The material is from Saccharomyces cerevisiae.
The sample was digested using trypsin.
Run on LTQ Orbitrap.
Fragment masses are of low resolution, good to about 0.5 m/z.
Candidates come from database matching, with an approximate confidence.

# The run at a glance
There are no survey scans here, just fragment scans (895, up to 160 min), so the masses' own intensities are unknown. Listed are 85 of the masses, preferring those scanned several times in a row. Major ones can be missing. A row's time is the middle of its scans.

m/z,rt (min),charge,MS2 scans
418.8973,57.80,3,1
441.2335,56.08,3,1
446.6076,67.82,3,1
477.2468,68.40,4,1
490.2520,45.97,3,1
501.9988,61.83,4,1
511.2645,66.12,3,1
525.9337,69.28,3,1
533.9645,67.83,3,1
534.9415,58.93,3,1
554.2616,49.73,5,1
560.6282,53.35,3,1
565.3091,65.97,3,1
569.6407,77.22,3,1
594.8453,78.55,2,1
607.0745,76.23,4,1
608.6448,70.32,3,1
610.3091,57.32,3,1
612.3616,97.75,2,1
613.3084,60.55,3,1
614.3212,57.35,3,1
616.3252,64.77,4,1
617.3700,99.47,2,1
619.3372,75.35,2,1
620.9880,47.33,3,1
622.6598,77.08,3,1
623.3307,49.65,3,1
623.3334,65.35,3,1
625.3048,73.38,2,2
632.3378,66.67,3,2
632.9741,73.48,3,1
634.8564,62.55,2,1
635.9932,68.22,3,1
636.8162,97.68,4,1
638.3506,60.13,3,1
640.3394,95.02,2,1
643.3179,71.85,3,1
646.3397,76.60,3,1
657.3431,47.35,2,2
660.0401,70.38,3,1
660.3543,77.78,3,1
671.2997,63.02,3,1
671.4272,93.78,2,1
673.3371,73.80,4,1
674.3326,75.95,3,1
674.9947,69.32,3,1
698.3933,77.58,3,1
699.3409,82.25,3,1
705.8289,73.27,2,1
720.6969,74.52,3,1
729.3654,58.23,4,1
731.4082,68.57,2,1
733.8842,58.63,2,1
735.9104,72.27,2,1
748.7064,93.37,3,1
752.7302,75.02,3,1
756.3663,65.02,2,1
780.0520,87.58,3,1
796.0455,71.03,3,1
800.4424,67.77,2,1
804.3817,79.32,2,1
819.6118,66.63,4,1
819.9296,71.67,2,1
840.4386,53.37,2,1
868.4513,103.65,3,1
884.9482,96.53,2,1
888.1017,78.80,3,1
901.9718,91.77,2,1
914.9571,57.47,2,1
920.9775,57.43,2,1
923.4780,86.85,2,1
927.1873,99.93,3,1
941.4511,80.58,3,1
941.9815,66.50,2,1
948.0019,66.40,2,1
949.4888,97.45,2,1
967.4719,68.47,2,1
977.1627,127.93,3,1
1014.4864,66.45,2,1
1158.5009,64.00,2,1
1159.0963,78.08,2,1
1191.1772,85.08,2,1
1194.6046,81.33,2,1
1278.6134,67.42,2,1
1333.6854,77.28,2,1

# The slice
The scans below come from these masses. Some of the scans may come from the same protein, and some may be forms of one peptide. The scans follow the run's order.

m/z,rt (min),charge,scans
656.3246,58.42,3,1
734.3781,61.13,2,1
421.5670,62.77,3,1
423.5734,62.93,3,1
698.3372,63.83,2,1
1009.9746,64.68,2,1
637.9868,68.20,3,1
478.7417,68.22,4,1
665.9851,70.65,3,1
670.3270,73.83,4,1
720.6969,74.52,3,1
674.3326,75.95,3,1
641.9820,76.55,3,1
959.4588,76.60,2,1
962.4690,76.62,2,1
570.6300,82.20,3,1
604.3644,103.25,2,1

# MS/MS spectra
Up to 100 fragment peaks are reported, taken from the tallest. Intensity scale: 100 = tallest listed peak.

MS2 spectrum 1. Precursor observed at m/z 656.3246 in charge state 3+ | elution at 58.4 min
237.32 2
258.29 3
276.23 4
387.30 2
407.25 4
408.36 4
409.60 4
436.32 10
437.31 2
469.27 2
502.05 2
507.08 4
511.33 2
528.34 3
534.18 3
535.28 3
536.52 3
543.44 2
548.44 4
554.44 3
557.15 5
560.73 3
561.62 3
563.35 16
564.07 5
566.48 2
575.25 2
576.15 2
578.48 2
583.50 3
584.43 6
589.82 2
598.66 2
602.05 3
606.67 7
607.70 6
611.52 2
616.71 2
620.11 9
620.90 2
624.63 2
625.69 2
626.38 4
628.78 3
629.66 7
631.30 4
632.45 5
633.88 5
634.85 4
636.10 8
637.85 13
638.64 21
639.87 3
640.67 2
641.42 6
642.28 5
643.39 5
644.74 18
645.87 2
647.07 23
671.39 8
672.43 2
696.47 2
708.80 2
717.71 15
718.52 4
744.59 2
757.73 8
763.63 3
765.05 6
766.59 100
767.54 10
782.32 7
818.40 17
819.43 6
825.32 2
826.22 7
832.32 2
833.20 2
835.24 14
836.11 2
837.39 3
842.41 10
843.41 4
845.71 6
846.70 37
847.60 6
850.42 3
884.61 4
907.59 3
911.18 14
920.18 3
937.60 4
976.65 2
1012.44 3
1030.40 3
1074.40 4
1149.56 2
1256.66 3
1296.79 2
Putative peptide: no peptide assigned

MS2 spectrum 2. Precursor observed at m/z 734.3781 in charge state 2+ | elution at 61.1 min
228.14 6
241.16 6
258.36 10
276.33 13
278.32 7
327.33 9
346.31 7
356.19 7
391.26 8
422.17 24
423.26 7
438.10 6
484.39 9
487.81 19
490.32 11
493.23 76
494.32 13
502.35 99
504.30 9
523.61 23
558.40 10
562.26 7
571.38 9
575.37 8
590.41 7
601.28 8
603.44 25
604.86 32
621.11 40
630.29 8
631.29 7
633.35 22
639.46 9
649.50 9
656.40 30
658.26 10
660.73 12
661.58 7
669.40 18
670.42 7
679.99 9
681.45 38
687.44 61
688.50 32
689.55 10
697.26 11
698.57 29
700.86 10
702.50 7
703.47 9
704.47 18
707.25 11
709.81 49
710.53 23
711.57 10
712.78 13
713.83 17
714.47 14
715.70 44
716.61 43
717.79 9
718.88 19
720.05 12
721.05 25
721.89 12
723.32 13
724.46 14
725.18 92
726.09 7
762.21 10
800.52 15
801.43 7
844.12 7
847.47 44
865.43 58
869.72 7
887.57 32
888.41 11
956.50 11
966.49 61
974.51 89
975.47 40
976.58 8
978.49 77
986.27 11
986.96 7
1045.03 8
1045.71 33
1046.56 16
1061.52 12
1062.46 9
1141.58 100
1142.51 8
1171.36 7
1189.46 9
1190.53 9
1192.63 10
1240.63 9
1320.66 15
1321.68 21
Putative peptide: GVAVYLEPHPEEK
Probability: 99%
Peak annotations:
m/z 1141.58: y9
m/z 502.35: y4
m/z 725.18: p-H2O 2+
m/z 978.49: y8
m/z 966.49: b9
m/z 865.43: y7
m/z 621.11: y10 2+
m/z 656.40: y11 2+
m/z 603.44: b6
m/z 1321.68: b12
m/z 714.47: b7-H2O
m/z 490.32: b5
m/z 1192.63: b11
m/z 1240.63: y10
m/z 327.33: b4
m/z 639.46: y5
m/z 571.38: y9 2+
m/z 1142.51: y9 M+1
m/z 575.37: a6
m/z 562.26: y9-H2O 2+
m/z 228.14: b3

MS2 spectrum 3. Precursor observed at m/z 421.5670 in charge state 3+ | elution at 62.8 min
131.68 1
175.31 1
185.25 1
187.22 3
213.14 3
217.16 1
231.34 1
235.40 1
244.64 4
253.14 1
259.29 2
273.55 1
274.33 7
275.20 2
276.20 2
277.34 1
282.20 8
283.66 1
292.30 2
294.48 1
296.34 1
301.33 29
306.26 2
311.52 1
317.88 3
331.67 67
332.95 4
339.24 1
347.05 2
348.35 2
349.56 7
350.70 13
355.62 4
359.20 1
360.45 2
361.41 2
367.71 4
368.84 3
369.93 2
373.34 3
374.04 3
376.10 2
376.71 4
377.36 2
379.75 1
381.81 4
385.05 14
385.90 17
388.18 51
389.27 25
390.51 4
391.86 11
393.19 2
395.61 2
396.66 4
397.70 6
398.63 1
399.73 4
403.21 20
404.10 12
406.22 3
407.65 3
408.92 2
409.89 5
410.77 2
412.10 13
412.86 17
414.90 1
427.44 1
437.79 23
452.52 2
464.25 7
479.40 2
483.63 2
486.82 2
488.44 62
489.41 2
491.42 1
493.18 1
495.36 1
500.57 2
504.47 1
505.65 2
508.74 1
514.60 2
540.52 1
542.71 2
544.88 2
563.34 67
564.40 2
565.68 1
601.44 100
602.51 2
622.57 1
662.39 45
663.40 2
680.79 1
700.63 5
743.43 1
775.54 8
Putative peptide: HDPNVVLVDVR
Probability: 99%
Peak annotations:
m/z 601.44: y5
m/z 331.67: b6 2+
m/z 563.34: b5 or y10 2+
m/z 488.44: y4
m/z 388.18: b7 2+
m/z 662.39: b6
m/z 301.33: y5 2+
m/z 389.27: y3
m/z 437.79: b8 2+
m/z 350.70: y6 2+
m/z 282.20: b5 2+
m/z 775.54: b7
m/z 464.25: b4
m/z 274.33: y2
m/z 700.63: y6
m/z 663.40: b6 M+1
m/z 544.88: b10 2+
m/z 602.51: y5 M+1
m/z 489.41: y4 M+1

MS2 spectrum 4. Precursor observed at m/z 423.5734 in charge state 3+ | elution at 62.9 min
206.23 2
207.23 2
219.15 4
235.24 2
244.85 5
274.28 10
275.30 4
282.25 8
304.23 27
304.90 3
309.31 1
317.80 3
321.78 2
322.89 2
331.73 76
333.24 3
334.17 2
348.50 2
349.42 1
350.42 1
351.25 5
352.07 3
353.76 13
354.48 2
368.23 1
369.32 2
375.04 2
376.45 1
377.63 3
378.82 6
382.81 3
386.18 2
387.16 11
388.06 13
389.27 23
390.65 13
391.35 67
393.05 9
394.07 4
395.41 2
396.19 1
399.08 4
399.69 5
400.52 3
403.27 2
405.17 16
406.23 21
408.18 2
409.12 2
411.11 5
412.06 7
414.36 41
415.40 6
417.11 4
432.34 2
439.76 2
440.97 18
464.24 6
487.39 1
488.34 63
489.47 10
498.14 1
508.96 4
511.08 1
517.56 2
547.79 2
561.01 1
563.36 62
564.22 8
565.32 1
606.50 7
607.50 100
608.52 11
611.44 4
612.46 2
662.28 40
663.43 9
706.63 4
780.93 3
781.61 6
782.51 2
Compared with scan 3, the neutral mass is about 6.02 Da heavier. Shared peaks include scan 3's b4, b5 2+, b6, b6 2+ and b7 2+. Moved by the same mass, divided by the ion's charge: that scan's y5 to 607.50, y5 2+ to 304.23, y6 to 706.63, y6 2+ to 353.76.
Putative peptide: HDPNVVLVDVR[Label:13C(6)]
Probability: 90%
Peak annotations:
m/z 607.50: y5
m/z 331.73: b6 2+
m/z 563.36: b5
m/z 662.28: b6
m/z 304.23: y5 2+
m/z 388.06: b7 2+
m/z 353.76: y6 2+
m/z 608.52: y5 M+1
m/z 663.43: b6 M+1
m/z 564.22: b5 M+1
m/z 282.25: b5 2+
m/z 464.24: b4
m/z 706.63: y6
m/z 508.96: y9 2+

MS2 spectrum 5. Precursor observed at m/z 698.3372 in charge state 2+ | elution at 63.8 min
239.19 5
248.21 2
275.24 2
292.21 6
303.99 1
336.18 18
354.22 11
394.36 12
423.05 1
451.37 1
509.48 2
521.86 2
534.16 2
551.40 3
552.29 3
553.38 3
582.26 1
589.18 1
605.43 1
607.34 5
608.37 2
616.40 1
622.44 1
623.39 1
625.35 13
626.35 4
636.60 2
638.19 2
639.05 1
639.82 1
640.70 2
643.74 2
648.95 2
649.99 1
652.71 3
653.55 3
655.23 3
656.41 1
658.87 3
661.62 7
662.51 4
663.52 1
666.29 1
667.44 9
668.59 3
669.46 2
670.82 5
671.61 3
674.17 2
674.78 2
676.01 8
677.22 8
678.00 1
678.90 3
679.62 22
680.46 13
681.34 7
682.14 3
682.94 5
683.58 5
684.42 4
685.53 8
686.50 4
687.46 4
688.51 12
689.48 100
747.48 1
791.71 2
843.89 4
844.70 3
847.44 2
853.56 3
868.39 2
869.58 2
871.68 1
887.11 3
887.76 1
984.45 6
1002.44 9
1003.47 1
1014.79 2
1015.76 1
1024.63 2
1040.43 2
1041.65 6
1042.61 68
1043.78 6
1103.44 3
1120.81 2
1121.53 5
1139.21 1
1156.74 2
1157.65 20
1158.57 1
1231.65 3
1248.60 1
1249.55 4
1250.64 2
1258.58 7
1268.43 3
Putative peptide: HTDPTFGMDLQK[Label:13C(6)]
Probability: 99%
Peak annotations:
m/z 689.48: p-H2O 2+
m/z 1042.61: y9
m/z 1157.65: y10
m/z 336.18: b3-H2O
m/z 394.36: y3
m/z 354.22: b3
m/z 1002.44: b9
m/z 1258.58: y11
m/z 984.45: b9-H2O
m/z 1043.78: y9 M+1
m/z 239.19: b2
m/z 552.29: b5
m/z 521.86: y9 2+
m/z 1024.63: y9-H2O
m/z 509.48: y4
m/z 1003.47: b9 M+1
m/z 1158.57: y10 M+1

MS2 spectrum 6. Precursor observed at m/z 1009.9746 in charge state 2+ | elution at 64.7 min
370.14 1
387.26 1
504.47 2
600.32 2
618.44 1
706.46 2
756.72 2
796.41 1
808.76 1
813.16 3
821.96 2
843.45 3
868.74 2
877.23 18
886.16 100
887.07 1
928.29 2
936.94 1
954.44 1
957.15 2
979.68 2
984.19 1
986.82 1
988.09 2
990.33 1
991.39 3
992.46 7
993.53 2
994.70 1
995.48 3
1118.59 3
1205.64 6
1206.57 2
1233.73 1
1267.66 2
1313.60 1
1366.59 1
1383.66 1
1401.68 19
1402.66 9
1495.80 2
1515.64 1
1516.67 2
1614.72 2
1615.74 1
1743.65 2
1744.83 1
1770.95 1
Putative peptide: TFPGSQPVSFQHSDVEEK
Probability: 99%
Peak annotations:
m/z 886.16: y16 2+
m/z 1401.68: y12
m/z 877.23: y16-H2O 2+
m/z 1402.66: y12 M+1
m/z 1205.64: y10
m/z 843.45: y7
m/z 1118.59: y9
m/z 1743.65: b16
m/z 1206.57: y10 M+1
m/z 1744.83: b16 M+1

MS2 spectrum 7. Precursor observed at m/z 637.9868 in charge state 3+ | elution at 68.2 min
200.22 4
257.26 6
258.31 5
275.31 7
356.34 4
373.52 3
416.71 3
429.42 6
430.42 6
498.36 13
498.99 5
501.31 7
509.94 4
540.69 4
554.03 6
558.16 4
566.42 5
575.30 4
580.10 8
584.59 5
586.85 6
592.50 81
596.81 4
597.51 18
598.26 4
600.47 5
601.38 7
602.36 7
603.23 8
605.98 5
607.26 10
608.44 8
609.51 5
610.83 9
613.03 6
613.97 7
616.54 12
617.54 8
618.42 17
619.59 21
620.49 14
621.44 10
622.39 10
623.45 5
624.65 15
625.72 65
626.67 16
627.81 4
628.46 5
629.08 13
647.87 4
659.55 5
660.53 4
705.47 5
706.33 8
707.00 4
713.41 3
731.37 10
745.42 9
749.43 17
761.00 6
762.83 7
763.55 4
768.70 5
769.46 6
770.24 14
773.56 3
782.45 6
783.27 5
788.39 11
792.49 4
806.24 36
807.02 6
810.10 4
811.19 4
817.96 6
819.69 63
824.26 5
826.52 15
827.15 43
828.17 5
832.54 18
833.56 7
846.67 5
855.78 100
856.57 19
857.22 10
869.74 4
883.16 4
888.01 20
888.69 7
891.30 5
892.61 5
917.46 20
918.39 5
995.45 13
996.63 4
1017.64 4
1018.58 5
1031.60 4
Putative peptide: HHVEDLGEYSEDLLKK
Probability: 99%
Peak annotations:
m/z 592.50: y15 3+
m/z 819.69: y14 2+ or b14 2+
m/z 888.01: y15 2+
m/z 917.46: b8
m/z 832.54: y7
m/z 618.42: b5
m/z 770.24: y13 2+
m/z 995.45: y8
m/z 498.36: y8 2+
m/z 616.54: y5
m/z 788.39: b7
m/z 731.37: b6
m/z 745.42: y6
m/z 833.56: y7 M+1
m/z 918.39: b8 M+1
m/z 996.63: y8 M+1

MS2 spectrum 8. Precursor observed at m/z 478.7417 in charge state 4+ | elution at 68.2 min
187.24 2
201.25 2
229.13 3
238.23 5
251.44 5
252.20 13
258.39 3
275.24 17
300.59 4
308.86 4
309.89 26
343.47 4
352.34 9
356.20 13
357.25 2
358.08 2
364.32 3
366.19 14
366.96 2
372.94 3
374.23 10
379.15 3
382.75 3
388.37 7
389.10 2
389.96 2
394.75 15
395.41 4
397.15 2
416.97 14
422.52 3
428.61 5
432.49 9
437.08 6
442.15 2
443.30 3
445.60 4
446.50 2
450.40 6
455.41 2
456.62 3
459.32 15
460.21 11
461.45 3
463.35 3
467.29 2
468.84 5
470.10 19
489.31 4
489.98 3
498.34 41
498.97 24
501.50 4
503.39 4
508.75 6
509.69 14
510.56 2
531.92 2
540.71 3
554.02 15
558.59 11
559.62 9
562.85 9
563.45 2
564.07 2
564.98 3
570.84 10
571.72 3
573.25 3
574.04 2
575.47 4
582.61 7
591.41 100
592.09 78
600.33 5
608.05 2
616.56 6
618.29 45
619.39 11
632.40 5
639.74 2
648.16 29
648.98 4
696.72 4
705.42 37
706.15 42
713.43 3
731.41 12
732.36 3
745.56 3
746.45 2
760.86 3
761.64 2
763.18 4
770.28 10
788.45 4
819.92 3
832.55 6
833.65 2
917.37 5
Same neutral mass as scan 7, in a different charge state and at about the same time. Shared peaks include that scan's b5, b6, b7, b8, y6, y7 and y8 2+.
Putative peptide: HHVEDLGEYSEDLLKK
Probability: 99%
Peak annotations:
m/z 591.41: y10 2+
m/z 618.29: b5
m/z 706.15: b12 2+
m/z 498.34: y8 2+
m/z 705.42: y12 2+
m/z 648.16: y11 2+
m/z 309.89: b5 2+
m/z 275.24: y2
m/z 459.32: b8 2+
m/z 554.02: y9-H2O 2+
m/z 394.75: b7 2+ or y10 3+
m/z 416.97: y7 2+
m/z 366.19: b6 2+
m/z 252.20: b4 2+
m/z 356.20: b3-H2O
m/z 731.41: b6
m/z 619.39: b5 M+1
m/z 374.23: b3
m/z 770.28: y13 2+ or b7-H2O
m/z 562.85: y9 2+
m/z 432.49: y11 3+
m/z 388.37: y3
m/z 832.55: y7
m/z 917.37: b8
m/z 600.33: b5-H2O
m/z 501.50: y4
m/z 788.45: b7
m/z 745.56: y6
m/z 732.36: b6 M+1
m/z 833.65: y7 M+1
m/z 357.25: b3-H2O M+1

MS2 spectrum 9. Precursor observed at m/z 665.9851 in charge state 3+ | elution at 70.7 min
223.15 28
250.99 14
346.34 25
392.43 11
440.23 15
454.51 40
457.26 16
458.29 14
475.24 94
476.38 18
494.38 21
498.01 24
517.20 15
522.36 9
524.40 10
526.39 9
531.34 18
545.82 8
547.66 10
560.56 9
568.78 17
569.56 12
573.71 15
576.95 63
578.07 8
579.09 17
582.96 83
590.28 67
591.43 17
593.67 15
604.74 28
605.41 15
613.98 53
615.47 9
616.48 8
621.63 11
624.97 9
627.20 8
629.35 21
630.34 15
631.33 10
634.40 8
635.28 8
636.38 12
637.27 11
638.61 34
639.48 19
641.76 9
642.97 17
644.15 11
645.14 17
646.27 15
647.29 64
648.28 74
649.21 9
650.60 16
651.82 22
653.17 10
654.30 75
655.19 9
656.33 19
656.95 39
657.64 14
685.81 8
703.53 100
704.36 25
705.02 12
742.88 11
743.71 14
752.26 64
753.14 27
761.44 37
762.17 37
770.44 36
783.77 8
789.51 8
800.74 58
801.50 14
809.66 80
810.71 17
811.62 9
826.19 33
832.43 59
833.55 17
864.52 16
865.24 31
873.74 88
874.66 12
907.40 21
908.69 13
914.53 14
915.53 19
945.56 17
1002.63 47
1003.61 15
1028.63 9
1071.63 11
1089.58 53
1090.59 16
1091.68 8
Putative peptide: SYKDYIHSGLELDEGNR
Probability: 99%
Peak annotations:
m/z 703.53: y6
m/z 475.24: y4
m/z 873.74: y15 2+
m/z 582.96: b10 2+ or y15 3+
m/z 809.66: y14 2+
m/z 590.28: y5
m/z 752.26: y13 2+
m/z 647.29: b11 2+
m/z 832.43: y7
m/z 1089.58: y10
m/z 613.98: y11 2+
m/z 1002.63: y9
m/z 454.51: b7 2+
m/z 761.44: b13 2+
m/z 770.44: b6
m/z 826.19: b14 2+
m/z 223.15: a2
m/z 346.34: y3
m/z 704.36: y6 M+1
m/z 498.01: b8 2+
m/z 629.35: a5
m/z 907.40: b7
m/z 476.38: y4 M+1
m/z 833.55: y7 M+1
m/z 945.56: y8
m/z 591.43: y5 M+1
m/z 1090.59: y10 M+1
m/z 457.26: y4-H2O
m/z 1003.61: y9 M+1
m/z 526.39: b9 2+

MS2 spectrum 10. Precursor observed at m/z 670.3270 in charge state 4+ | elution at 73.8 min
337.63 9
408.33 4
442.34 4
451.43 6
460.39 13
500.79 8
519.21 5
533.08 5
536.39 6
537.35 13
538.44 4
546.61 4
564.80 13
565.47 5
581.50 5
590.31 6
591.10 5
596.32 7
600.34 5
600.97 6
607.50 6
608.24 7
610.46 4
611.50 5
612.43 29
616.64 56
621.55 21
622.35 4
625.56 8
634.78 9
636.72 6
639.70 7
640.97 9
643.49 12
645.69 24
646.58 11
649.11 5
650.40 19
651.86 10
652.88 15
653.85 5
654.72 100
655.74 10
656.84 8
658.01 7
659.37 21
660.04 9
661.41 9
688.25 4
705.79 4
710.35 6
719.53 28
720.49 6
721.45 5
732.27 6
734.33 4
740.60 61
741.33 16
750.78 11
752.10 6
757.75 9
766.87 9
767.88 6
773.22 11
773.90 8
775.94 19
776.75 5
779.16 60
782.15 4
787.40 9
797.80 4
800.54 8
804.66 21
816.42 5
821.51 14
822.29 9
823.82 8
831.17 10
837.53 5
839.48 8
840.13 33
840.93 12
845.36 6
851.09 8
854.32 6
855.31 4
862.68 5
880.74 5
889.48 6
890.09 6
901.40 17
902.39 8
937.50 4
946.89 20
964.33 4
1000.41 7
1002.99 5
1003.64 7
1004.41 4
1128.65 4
Putative peptide: TDKDGRPVYFEELGAVNLHEM[Oxidation]NK
Probability: 99%
Peak annotations:
m/z 654.72: b11 2+
m/z 740.60: y19 3+
m/z 779.16: y20 3+
m/z 840.13: b15 2+
m/z 719.53: b12 2+
m/z 804.66: b14 2+
m/z 621.55: y11 2+
m/z 775.94: b13 2+
m/z 901.40: y7
m/z 537.35: y4
m/z 460.39: b4
m/z 750.78: y13 2+
m/z 831.17: b15-H2O 2+
m/z 787.40: y6
m/z 500.79: y8 2+ or y13 3+
m/z 902.39: y7 M+1
m/z 408.33: y3
m/z 538.44: y4 M+1
m/z 1128.65: y10

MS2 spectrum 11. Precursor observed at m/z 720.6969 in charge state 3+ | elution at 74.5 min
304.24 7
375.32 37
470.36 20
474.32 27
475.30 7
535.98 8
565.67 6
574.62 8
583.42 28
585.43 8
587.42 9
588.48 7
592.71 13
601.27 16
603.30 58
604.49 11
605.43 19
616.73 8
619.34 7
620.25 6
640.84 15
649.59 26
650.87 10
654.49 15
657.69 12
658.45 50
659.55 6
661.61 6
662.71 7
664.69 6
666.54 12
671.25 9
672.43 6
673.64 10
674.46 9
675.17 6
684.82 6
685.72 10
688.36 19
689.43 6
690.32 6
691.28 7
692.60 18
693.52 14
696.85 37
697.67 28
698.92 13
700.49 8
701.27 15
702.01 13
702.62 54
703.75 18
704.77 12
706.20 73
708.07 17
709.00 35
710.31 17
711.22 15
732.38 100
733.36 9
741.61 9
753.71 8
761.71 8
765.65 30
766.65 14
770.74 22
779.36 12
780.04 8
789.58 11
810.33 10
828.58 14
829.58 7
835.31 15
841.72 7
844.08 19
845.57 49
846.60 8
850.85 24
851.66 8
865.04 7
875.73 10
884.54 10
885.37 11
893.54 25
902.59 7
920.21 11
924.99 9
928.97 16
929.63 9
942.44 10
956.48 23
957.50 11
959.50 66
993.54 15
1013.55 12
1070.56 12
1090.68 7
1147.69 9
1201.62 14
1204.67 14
Putative peptide: KPMIIASSQGGMNIEEVAER
Probability: 99%
Peak annotations:
m/z 732.38: y6
m/z 959.50: y8
m/z 603.30: y5
m/z 658.45: b13 2+
m/z 845.57: y7
m/z 375.32: y3
m/z 583.42: b5
m/z 474.32: y4
m/z 893.54: b17 2+ or y17-H2O 2+
m/z 956.48: b9
m/z 470.36: b4
m/z 844.08: b16 2+
m/z 710.31: y13 2+
m/z 601.27: b12 2+
m/z 928.97: b18 2+
m/z 654.49: b6
m/z 993.54: b19 2+
m/z 1201.62: b12
m/z 1204.67: y11
m/z 828.58: b8
m/z 1013.55: b10
m/z 779.36: b15 2+
m/z 1070.56: b11
m/z 604.49: y5 M+1
m/z 920.21: b18-H2O 2+
m/z 789.58: y15 2+
m/z 957.50: b9 M+1
m/z 733.36: y6 M+1
m/z 535.98: b11 2+
m/z 585.43: y5-H2O
m/z 846.60: y7 M+1
m/z 304.24: y2
m/z 1090.68: y9
m/z 829.58: b8 M+1
m/z 902.59: y17 2+
m/z 475.30: y4 M+1

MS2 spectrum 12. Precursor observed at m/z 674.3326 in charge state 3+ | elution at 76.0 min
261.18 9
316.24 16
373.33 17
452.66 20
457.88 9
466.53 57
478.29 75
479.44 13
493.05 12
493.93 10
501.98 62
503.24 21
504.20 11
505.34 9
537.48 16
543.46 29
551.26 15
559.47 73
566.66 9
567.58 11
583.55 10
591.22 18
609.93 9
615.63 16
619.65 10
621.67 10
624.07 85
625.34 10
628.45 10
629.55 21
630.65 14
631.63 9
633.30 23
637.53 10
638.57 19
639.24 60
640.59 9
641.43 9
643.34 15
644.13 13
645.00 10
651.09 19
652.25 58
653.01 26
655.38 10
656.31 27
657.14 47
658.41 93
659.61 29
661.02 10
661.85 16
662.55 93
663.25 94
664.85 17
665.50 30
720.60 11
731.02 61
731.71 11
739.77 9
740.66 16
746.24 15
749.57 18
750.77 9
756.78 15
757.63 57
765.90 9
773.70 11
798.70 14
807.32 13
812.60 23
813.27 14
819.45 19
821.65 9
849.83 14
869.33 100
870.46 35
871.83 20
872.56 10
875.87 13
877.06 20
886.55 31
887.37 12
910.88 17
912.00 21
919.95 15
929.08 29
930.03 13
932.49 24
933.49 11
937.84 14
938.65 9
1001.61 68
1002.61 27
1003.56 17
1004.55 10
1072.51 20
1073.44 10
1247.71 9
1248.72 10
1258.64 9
Putative peptide: QAAIHQNWADEVDYLNK[Label:13C(6)]
Probability: 99%
Peak annotations:
m/z 658.41: y5
m/z 624.07: b11-H2O 2+
m/z 559.47: b10-H2O 2+
m/z 1001.61: y8
m/z 731.02: b13-H2O 2+
m/z 466.53: b8-H2O 2+
m/z 757.63: y6
m/z 886.55: y7
m/z 659.61: y5 M+1
m/z 543.46: y4
m/z 819.45: y13 2+
m/z 887.37: y7 M+1
m/z 821.65: b14 2+
m/z 1258.64: y10
m/z 641.43: y5-NH3

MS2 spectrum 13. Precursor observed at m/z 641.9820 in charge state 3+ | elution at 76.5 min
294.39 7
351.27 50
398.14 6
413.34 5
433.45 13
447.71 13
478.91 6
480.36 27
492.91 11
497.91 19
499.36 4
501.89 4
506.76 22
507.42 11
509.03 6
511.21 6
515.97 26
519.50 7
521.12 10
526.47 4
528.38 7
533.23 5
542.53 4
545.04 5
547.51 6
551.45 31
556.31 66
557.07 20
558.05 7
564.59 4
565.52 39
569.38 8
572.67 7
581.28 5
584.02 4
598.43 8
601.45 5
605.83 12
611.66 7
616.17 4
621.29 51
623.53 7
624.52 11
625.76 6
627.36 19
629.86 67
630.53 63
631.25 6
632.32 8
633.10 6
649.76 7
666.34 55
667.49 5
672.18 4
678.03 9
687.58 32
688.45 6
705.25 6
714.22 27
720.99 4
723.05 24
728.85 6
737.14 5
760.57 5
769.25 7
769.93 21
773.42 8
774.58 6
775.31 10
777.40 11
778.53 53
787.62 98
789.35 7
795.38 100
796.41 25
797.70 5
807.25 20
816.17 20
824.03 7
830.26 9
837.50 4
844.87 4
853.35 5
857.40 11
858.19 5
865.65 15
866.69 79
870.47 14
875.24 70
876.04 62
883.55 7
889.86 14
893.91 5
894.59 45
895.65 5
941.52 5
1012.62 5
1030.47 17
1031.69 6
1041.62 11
Putative peptide: VHAC[Carbamidomethyl]IGGTSFVEDAEGLR[Label:13C(6)]
Probability: 99%
Peak annotations:
m/z 795.38: y7
m/z 787.62: b15 2+
m/z 629.86: b12 2+
m/z 666.34: y6
m/z 351.27: y3
m/z 894.59: y8
m/z 565.52: b11 2+
m/z 687.58: b13 2+
m/z 551.45: y5
m/z 480.36: y4
m/z 515.97: b10 2+
m/z 723.05: b14 2+
m/z 506.76: b10-H2O 2+
m/z 816.17: b16 2+
m/z 1030.47: b10
m/z 433.45: b9-H2O 2+
m/z 777.40: y7-H2O
m/z 1041.62: y9
m/z 883.55: b9
m/z 895.65: y8 M+1
m/z 667.49: y6 M+1
m/z 581.28: b5

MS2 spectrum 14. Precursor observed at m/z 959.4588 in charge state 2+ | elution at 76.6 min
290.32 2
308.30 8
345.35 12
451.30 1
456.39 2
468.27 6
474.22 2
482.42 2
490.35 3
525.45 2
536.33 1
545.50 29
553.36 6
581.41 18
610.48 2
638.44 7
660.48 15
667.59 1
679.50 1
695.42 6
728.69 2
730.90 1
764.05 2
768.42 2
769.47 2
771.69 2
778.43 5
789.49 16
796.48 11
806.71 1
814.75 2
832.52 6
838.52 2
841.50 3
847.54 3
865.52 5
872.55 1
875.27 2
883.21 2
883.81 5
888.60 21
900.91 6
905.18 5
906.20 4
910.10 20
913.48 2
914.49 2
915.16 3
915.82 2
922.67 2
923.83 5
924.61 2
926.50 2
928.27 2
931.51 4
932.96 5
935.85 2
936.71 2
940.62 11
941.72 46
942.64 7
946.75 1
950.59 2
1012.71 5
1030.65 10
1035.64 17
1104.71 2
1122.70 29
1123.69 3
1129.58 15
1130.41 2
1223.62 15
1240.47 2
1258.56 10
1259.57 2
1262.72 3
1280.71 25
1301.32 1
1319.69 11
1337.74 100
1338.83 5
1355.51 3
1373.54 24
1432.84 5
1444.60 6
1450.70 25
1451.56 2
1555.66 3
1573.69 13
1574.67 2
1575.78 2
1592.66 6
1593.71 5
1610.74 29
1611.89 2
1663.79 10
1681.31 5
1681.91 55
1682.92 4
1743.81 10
Against scan 13, this peptide measures about 6.02 Da lighter. Shared peaks include that scan's b5 and b10. Shifted by that mass: scan 13's y3 to 345.35, y5 to 545.50, y6 to 660.48, y7 to 789.49, y8 to 888.60.
Putative peptide: VHAC[Carbamidomethyl]IGGTSFVEDAEGLR
Probability: 99%
Peak annotations:
m/z 1337.74: y13
m/z 1681.91: y16
m/z 1122.70: y10
m/z 1610.74: y15
m/z 545.50: y5
m/z 1450.70: y14
m/z 1280.71: y12
m/z 1373.54: b13
m/z 888.60: y8
m/z 910.10: y17 2+
m/z 581.41: b5
m/z 1035.64: y9
m/z 789.49: y7
m/z 1129.58: b11
m/z 660.48: y6
m/z 1223.62: y11
m/z 1573.69: b15
m/z 345.35: y3
m/z 1319.69: y13-H2O
m/z 796.48: b8
m/z 1258.56: b12
m/z 1743.81: b17
m/z 1030.65: b10
m/z 1663.79: y16-H2O
m/z 308.30: b3
m/z 638.44: b6
m/z 468.27: b4
m/z 553.36: a5
m/z 695.42: b7
m/z 1444.60: b14
m/z 865.52: b9-H2O
m/z 1432.84: y14-H2O
m/z 1012.71: b10-H2O
m/z 778.43: b8-H2O
m/z 1338.83: y13 M+1
m/z 1682.92: y16 M+1
m/z 1262.72: y12-H2O
m/z 841.50: y16 2+
m/z 1123.69: y10 M+1
m/z 1555.66: b15-H2O
m/z 950.59: p-H2O 2+
m/z 1451.56: y14 M+1
m/z 290.32: b3-H2O
m/z 1611.89: y15 M+1
m/z 1130.41: b11 M+1
m/z 1574.67: b15 M+1
m/z 1259.57: b12 M+1

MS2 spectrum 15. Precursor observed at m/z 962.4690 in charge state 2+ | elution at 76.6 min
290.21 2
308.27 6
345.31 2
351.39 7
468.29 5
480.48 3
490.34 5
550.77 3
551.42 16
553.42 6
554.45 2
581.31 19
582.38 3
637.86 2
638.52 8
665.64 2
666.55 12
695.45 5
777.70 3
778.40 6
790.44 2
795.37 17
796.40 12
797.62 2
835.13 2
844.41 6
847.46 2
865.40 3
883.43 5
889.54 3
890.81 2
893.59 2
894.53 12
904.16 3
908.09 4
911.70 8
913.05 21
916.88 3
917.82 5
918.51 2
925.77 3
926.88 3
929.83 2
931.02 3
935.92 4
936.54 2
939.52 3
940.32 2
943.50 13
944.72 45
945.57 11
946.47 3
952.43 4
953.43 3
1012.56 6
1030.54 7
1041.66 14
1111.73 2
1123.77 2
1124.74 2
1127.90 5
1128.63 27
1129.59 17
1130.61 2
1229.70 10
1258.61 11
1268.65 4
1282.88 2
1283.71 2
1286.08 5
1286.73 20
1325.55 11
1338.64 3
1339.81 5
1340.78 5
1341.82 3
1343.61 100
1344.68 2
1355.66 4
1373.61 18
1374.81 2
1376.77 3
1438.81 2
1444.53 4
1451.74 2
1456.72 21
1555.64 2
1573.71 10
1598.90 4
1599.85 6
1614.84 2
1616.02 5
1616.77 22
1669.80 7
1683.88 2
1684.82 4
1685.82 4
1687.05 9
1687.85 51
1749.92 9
The same neutral mass as scan 13, at another charge and at about the same time. Recurring here: that scan's b9, b10, y3, y5, y6, y7, y8 and y9.
Putative peptide: VHAC[Carbamidomethyl]IGGTSFVEDAEGLR[Label:13C(6)]
Probability: 99%
Peak annotations:
m/z 1343.61: y13
m/z 1687.85: y16
m/z 1128.63: y10
m/z 1616.77: y15
m/z 1456.72: y14
m/z 913.05: y17 2+
m/z 1286.73: y12
m/z 581.31: b5
m/z 1373.61: b13
m/z 1129.59: b11
m/z 795.37: y7
m/z 551.42: y5
m/z 1041.66: y9
m/z 796.40: b8
m/z 894.53: y8
m/z 666.55: y6
m/z 1258.61: b12
m/z 1573.71: b15
m/z 1229.70: y11
m/z 638.52: b6
m/z 1030.54: b10
m/z 351.39: y3
m/z 1669.80: y16-H2O
m/z 308.27: b3
m/z 844.41: y16 2+
m/z 1599.85: y15-NH3
m/z 553.42: a5
m/z 1012.56: b10-H2O
m/z 468.29: b4
m/z 883.43: b9
m/z 695.45: b7
m/z 1355.66: b13-H2O
m/z 1268.65: y12-H2O
m/z 582.38: b5 M+1
m/z 865.40: b9-H2O
m/z 1555.64: b15-H2O
m/z 290.21: b3-H2O
m/z 1344.68: y13 M+1
m/z 1130.61: b11 M+1

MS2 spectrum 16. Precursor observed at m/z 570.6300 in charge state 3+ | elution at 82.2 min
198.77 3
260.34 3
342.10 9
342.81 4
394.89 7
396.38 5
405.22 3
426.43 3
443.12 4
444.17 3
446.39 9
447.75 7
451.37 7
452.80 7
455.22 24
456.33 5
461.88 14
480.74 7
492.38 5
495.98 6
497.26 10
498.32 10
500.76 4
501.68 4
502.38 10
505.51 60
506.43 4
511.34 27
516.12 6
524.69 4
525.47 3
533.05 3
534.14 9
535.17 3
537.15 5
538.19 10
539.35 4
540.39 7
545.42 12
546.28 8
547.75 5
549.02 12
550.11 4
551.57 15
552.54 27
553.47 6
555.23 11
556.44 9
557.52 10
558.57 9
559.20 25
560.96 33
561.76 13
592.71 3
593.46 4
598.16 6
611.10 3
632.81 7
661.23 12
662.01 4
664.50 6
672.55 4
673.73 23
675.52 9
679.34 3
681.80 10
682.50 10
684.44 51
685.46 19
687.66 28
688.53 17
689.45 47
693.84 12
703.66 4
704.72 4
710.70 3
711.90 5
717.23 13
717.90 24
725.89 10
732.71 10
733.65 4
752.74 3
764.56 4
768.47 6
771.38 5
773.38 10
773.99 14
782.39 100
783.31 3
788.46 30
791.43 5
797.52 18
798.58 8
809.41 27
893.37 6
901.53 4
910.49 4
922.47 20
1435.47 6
Putative peptide: KAEYTSELVNEWIK
Probability: 99%
Peak annotations:
m/z 782.39: b13 2+
m/z 689.45: y5
m/z 788.46: y6
m/z 511.34: b9 2+
m/z 809.41: b7
m/z 559.20: y9 2+ or b10-H2O 2+
m/z 922.47: b8
m/z 461.88: b8 2+
m/z 502.38: b9-H2O 2+
m/z 773.38: b13-H2O 2+
m/z 682.50: y11-H2O 2+
m/z 725.89: b12 2+
m/z 446.39: y3
m/z 632.81: b11 2+
m/z 451.37: y7 2+
m/z 492.38: b4
m/z 593.46: b5
m/z 901.53: y7
m/z 260.34: y2
m/z 405.22: b7 2+

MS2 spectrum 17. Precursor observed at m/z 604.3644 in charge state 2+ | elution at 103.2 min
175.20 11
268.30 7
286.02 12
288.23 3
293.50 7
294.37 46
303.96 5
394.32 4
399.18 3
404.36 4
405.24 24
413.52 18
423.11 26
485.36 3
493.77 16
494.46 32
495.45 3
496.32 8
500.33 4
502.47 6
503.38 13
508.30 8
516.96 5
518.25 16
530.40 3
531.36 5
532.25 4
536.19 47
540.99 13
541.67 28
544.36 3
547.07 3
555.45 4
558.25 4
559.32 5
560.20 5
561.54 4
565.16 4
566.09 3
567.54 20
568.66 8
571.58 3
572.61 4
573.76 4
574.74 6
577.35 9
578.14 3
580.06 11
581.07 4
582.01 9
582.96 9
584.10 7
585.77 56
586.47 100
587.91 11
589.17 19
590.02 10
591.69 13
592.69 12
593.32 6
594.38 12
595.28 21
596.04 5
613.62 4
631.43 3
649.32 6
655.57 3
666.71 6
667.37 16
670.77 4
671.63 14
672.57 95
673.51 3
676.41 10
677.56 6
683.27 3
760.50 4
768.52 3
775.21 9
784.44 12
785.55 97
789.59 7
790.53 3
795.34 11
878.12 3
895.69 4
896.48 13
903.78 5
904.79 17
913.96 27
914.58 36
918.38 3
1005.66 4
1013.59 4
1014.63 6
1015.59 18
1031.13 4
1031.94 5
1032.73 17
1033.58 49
Putative peptide: no reliable match

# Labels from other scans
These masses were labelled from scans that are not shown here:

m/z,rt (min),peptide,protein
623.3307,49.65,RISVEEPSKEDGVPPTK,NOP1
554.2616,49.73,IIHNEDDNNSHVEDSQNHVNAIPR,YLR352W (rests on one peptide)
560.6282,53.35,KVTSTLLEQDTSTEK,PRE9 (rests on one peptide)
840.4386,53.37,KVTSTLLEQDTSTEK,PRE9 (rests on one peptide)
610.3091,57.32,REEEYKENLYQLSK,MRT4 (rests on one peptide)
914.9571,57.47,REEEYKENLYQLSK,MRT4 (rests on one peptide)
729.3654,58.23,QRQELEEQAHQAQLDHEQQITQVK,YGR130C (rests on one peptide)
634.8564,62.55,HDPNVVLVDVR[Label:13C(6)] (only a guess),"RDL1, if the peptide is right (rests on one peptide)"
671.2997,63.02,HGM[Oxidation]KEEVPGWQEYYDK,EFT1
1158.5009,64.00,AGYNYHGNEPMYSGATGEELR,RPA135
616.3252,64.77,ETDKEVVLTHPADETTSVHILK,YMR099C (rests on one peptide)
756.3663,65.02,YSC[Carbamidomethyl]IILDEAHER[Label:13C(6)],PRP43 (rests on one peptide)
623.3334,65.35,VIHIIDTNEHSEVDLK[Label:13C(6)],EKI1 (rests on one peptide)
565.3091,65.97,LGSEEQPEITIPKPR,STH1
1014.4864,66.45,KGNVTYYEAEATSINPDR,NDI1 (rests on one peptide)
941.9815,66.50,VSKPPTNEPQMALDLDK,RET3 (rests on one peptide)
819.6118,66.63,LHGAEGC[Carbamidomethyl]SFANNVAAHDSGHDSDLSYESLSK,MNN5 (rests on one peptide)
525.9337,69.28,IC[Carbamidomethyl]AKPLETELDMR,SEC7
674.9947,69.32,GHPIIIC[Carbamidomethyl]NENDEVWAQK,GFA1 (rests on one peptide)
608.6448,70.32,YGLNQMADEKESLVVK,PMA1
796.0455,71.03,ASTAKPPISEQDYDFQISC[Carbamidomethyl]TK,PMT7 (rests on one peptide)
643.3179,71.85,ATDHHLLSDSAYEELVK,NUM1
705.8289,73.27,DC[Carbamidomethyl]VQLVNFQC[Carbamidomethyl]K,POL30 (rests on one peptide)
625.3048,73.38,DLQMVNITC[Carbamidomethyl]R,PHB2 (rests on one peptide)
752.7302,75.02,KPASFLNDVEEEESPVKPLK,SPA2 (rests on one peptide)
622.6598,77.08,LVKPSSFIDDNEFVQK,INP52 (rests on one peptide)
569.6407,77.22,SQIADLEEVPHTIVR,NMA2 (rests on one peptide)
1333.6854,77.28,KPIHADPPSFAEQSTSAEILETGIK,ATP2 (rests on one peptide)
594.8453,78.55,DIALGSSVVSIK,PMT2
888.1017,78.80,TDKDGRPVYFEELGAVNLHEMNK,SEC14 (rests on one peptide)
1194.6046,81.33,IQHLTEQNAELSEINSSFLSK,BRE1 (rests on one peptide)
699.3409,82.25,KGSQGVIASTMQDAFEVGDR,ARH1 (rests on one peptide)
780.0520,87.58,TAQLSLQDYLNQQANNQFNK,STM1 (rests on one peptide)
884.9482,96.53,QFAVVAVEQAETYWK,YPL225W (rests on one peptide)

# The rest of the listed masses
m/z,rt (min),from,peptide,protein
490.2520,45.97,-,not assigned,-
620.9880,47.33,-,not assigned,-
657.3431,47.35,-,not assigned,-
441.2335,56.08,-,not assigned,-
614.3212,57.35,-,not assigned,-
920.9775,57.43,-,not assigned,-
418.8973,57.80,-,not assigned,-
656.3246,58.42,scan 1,not assigned,-
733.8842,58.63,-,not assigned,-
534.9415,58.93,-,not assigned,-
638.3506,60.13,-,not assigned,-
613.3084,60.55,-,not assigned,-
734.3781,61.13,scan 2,GVAVYLEPHPEEK,UBP15
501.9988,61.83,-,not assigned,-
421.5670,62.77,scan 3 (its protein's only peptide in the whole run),HDPNVVLVDVR,RDL1 (rests on one peptide)
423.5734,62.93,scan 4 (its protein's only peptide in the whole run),HDPNVVLVDVR[Label:13C(6)],RDL1 (rests on one peptide)
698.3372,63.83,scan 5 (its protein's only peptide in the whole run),HTDPTFGMDLQK[Label:13C(6)],FMP46 (rests on one peptide)
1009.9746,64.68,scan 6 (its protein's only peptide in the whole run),TFPGSQPVSFQHSDVEEK,CEG1 (rests on one peptide)
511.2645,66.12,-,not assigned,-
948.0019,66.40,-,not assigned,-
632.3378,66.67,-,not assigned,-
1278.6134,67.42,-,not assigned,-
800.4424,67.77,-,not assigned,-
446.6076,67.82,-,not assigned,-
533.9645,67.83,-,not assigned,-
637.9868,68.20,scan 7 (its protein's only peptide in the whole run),HHVEDLGEYSEDLLKK,MTD1 (rests on one peptide)
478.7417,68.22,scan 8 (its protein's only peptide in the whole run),HHVEDLGEYSEDLLKK,MTD1 (rests on one peptide)
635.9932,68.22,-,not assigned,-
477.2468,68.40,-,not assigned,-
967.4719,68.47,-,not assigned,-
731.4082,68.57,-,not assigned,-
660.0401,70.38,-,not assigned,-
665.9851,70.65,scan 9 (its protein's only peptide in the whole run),SYKDYIHSGLELDEGNR,PRD1 (rests on one peptide)
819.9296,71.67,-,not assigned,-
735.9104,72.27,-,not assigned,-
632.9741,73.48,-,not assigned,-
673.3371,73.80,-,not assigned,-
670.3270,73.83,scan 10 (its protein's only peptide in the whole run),TDKDGRPVYFEELGAVNLHEM[Oxidation]NK,SEC14 (rests on one peptide)
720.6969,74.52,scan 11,KPMIIASSQGGMNIEEVAER,LSC2
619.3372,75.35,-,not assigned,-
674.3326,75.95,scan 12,QAAIHQNWADEVDYLNK[Label:13C(6)],SPE2
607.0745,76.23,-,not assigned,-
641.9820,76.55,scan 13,VHAC[Carbamidomethyl]IGGTSFVEDAEGLR[Label:13C(6)],TIF1
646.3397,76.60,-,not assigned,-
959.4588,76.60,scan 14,VHAC[Carbamidomethyl]IGGTSFVEDAEGLR,TIF1
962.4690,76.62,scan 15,VHAC[Carbamidomethyl]IGGTSFVEDAEGLR[Label:13C(6)],TIF1
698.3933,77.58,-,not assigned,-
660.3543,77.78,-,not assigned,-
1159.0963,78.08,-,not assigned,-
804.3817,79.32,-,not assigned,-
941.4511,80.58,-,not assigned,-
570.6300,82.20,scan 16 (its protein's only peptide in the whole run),KAEYTSELVNEWIK,RQC2 (rests on one peptide)
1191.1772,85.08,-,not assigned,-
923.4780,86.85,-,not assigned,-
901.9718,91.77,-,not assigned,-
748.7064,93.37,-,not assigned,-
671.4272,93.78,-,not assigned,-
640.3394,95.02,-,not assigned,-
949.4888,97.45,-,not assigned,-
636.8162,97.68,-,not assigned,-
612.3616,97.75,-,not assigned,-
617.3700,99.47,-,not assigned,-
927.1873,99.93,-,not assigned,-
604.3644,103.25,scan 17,not assigned,-
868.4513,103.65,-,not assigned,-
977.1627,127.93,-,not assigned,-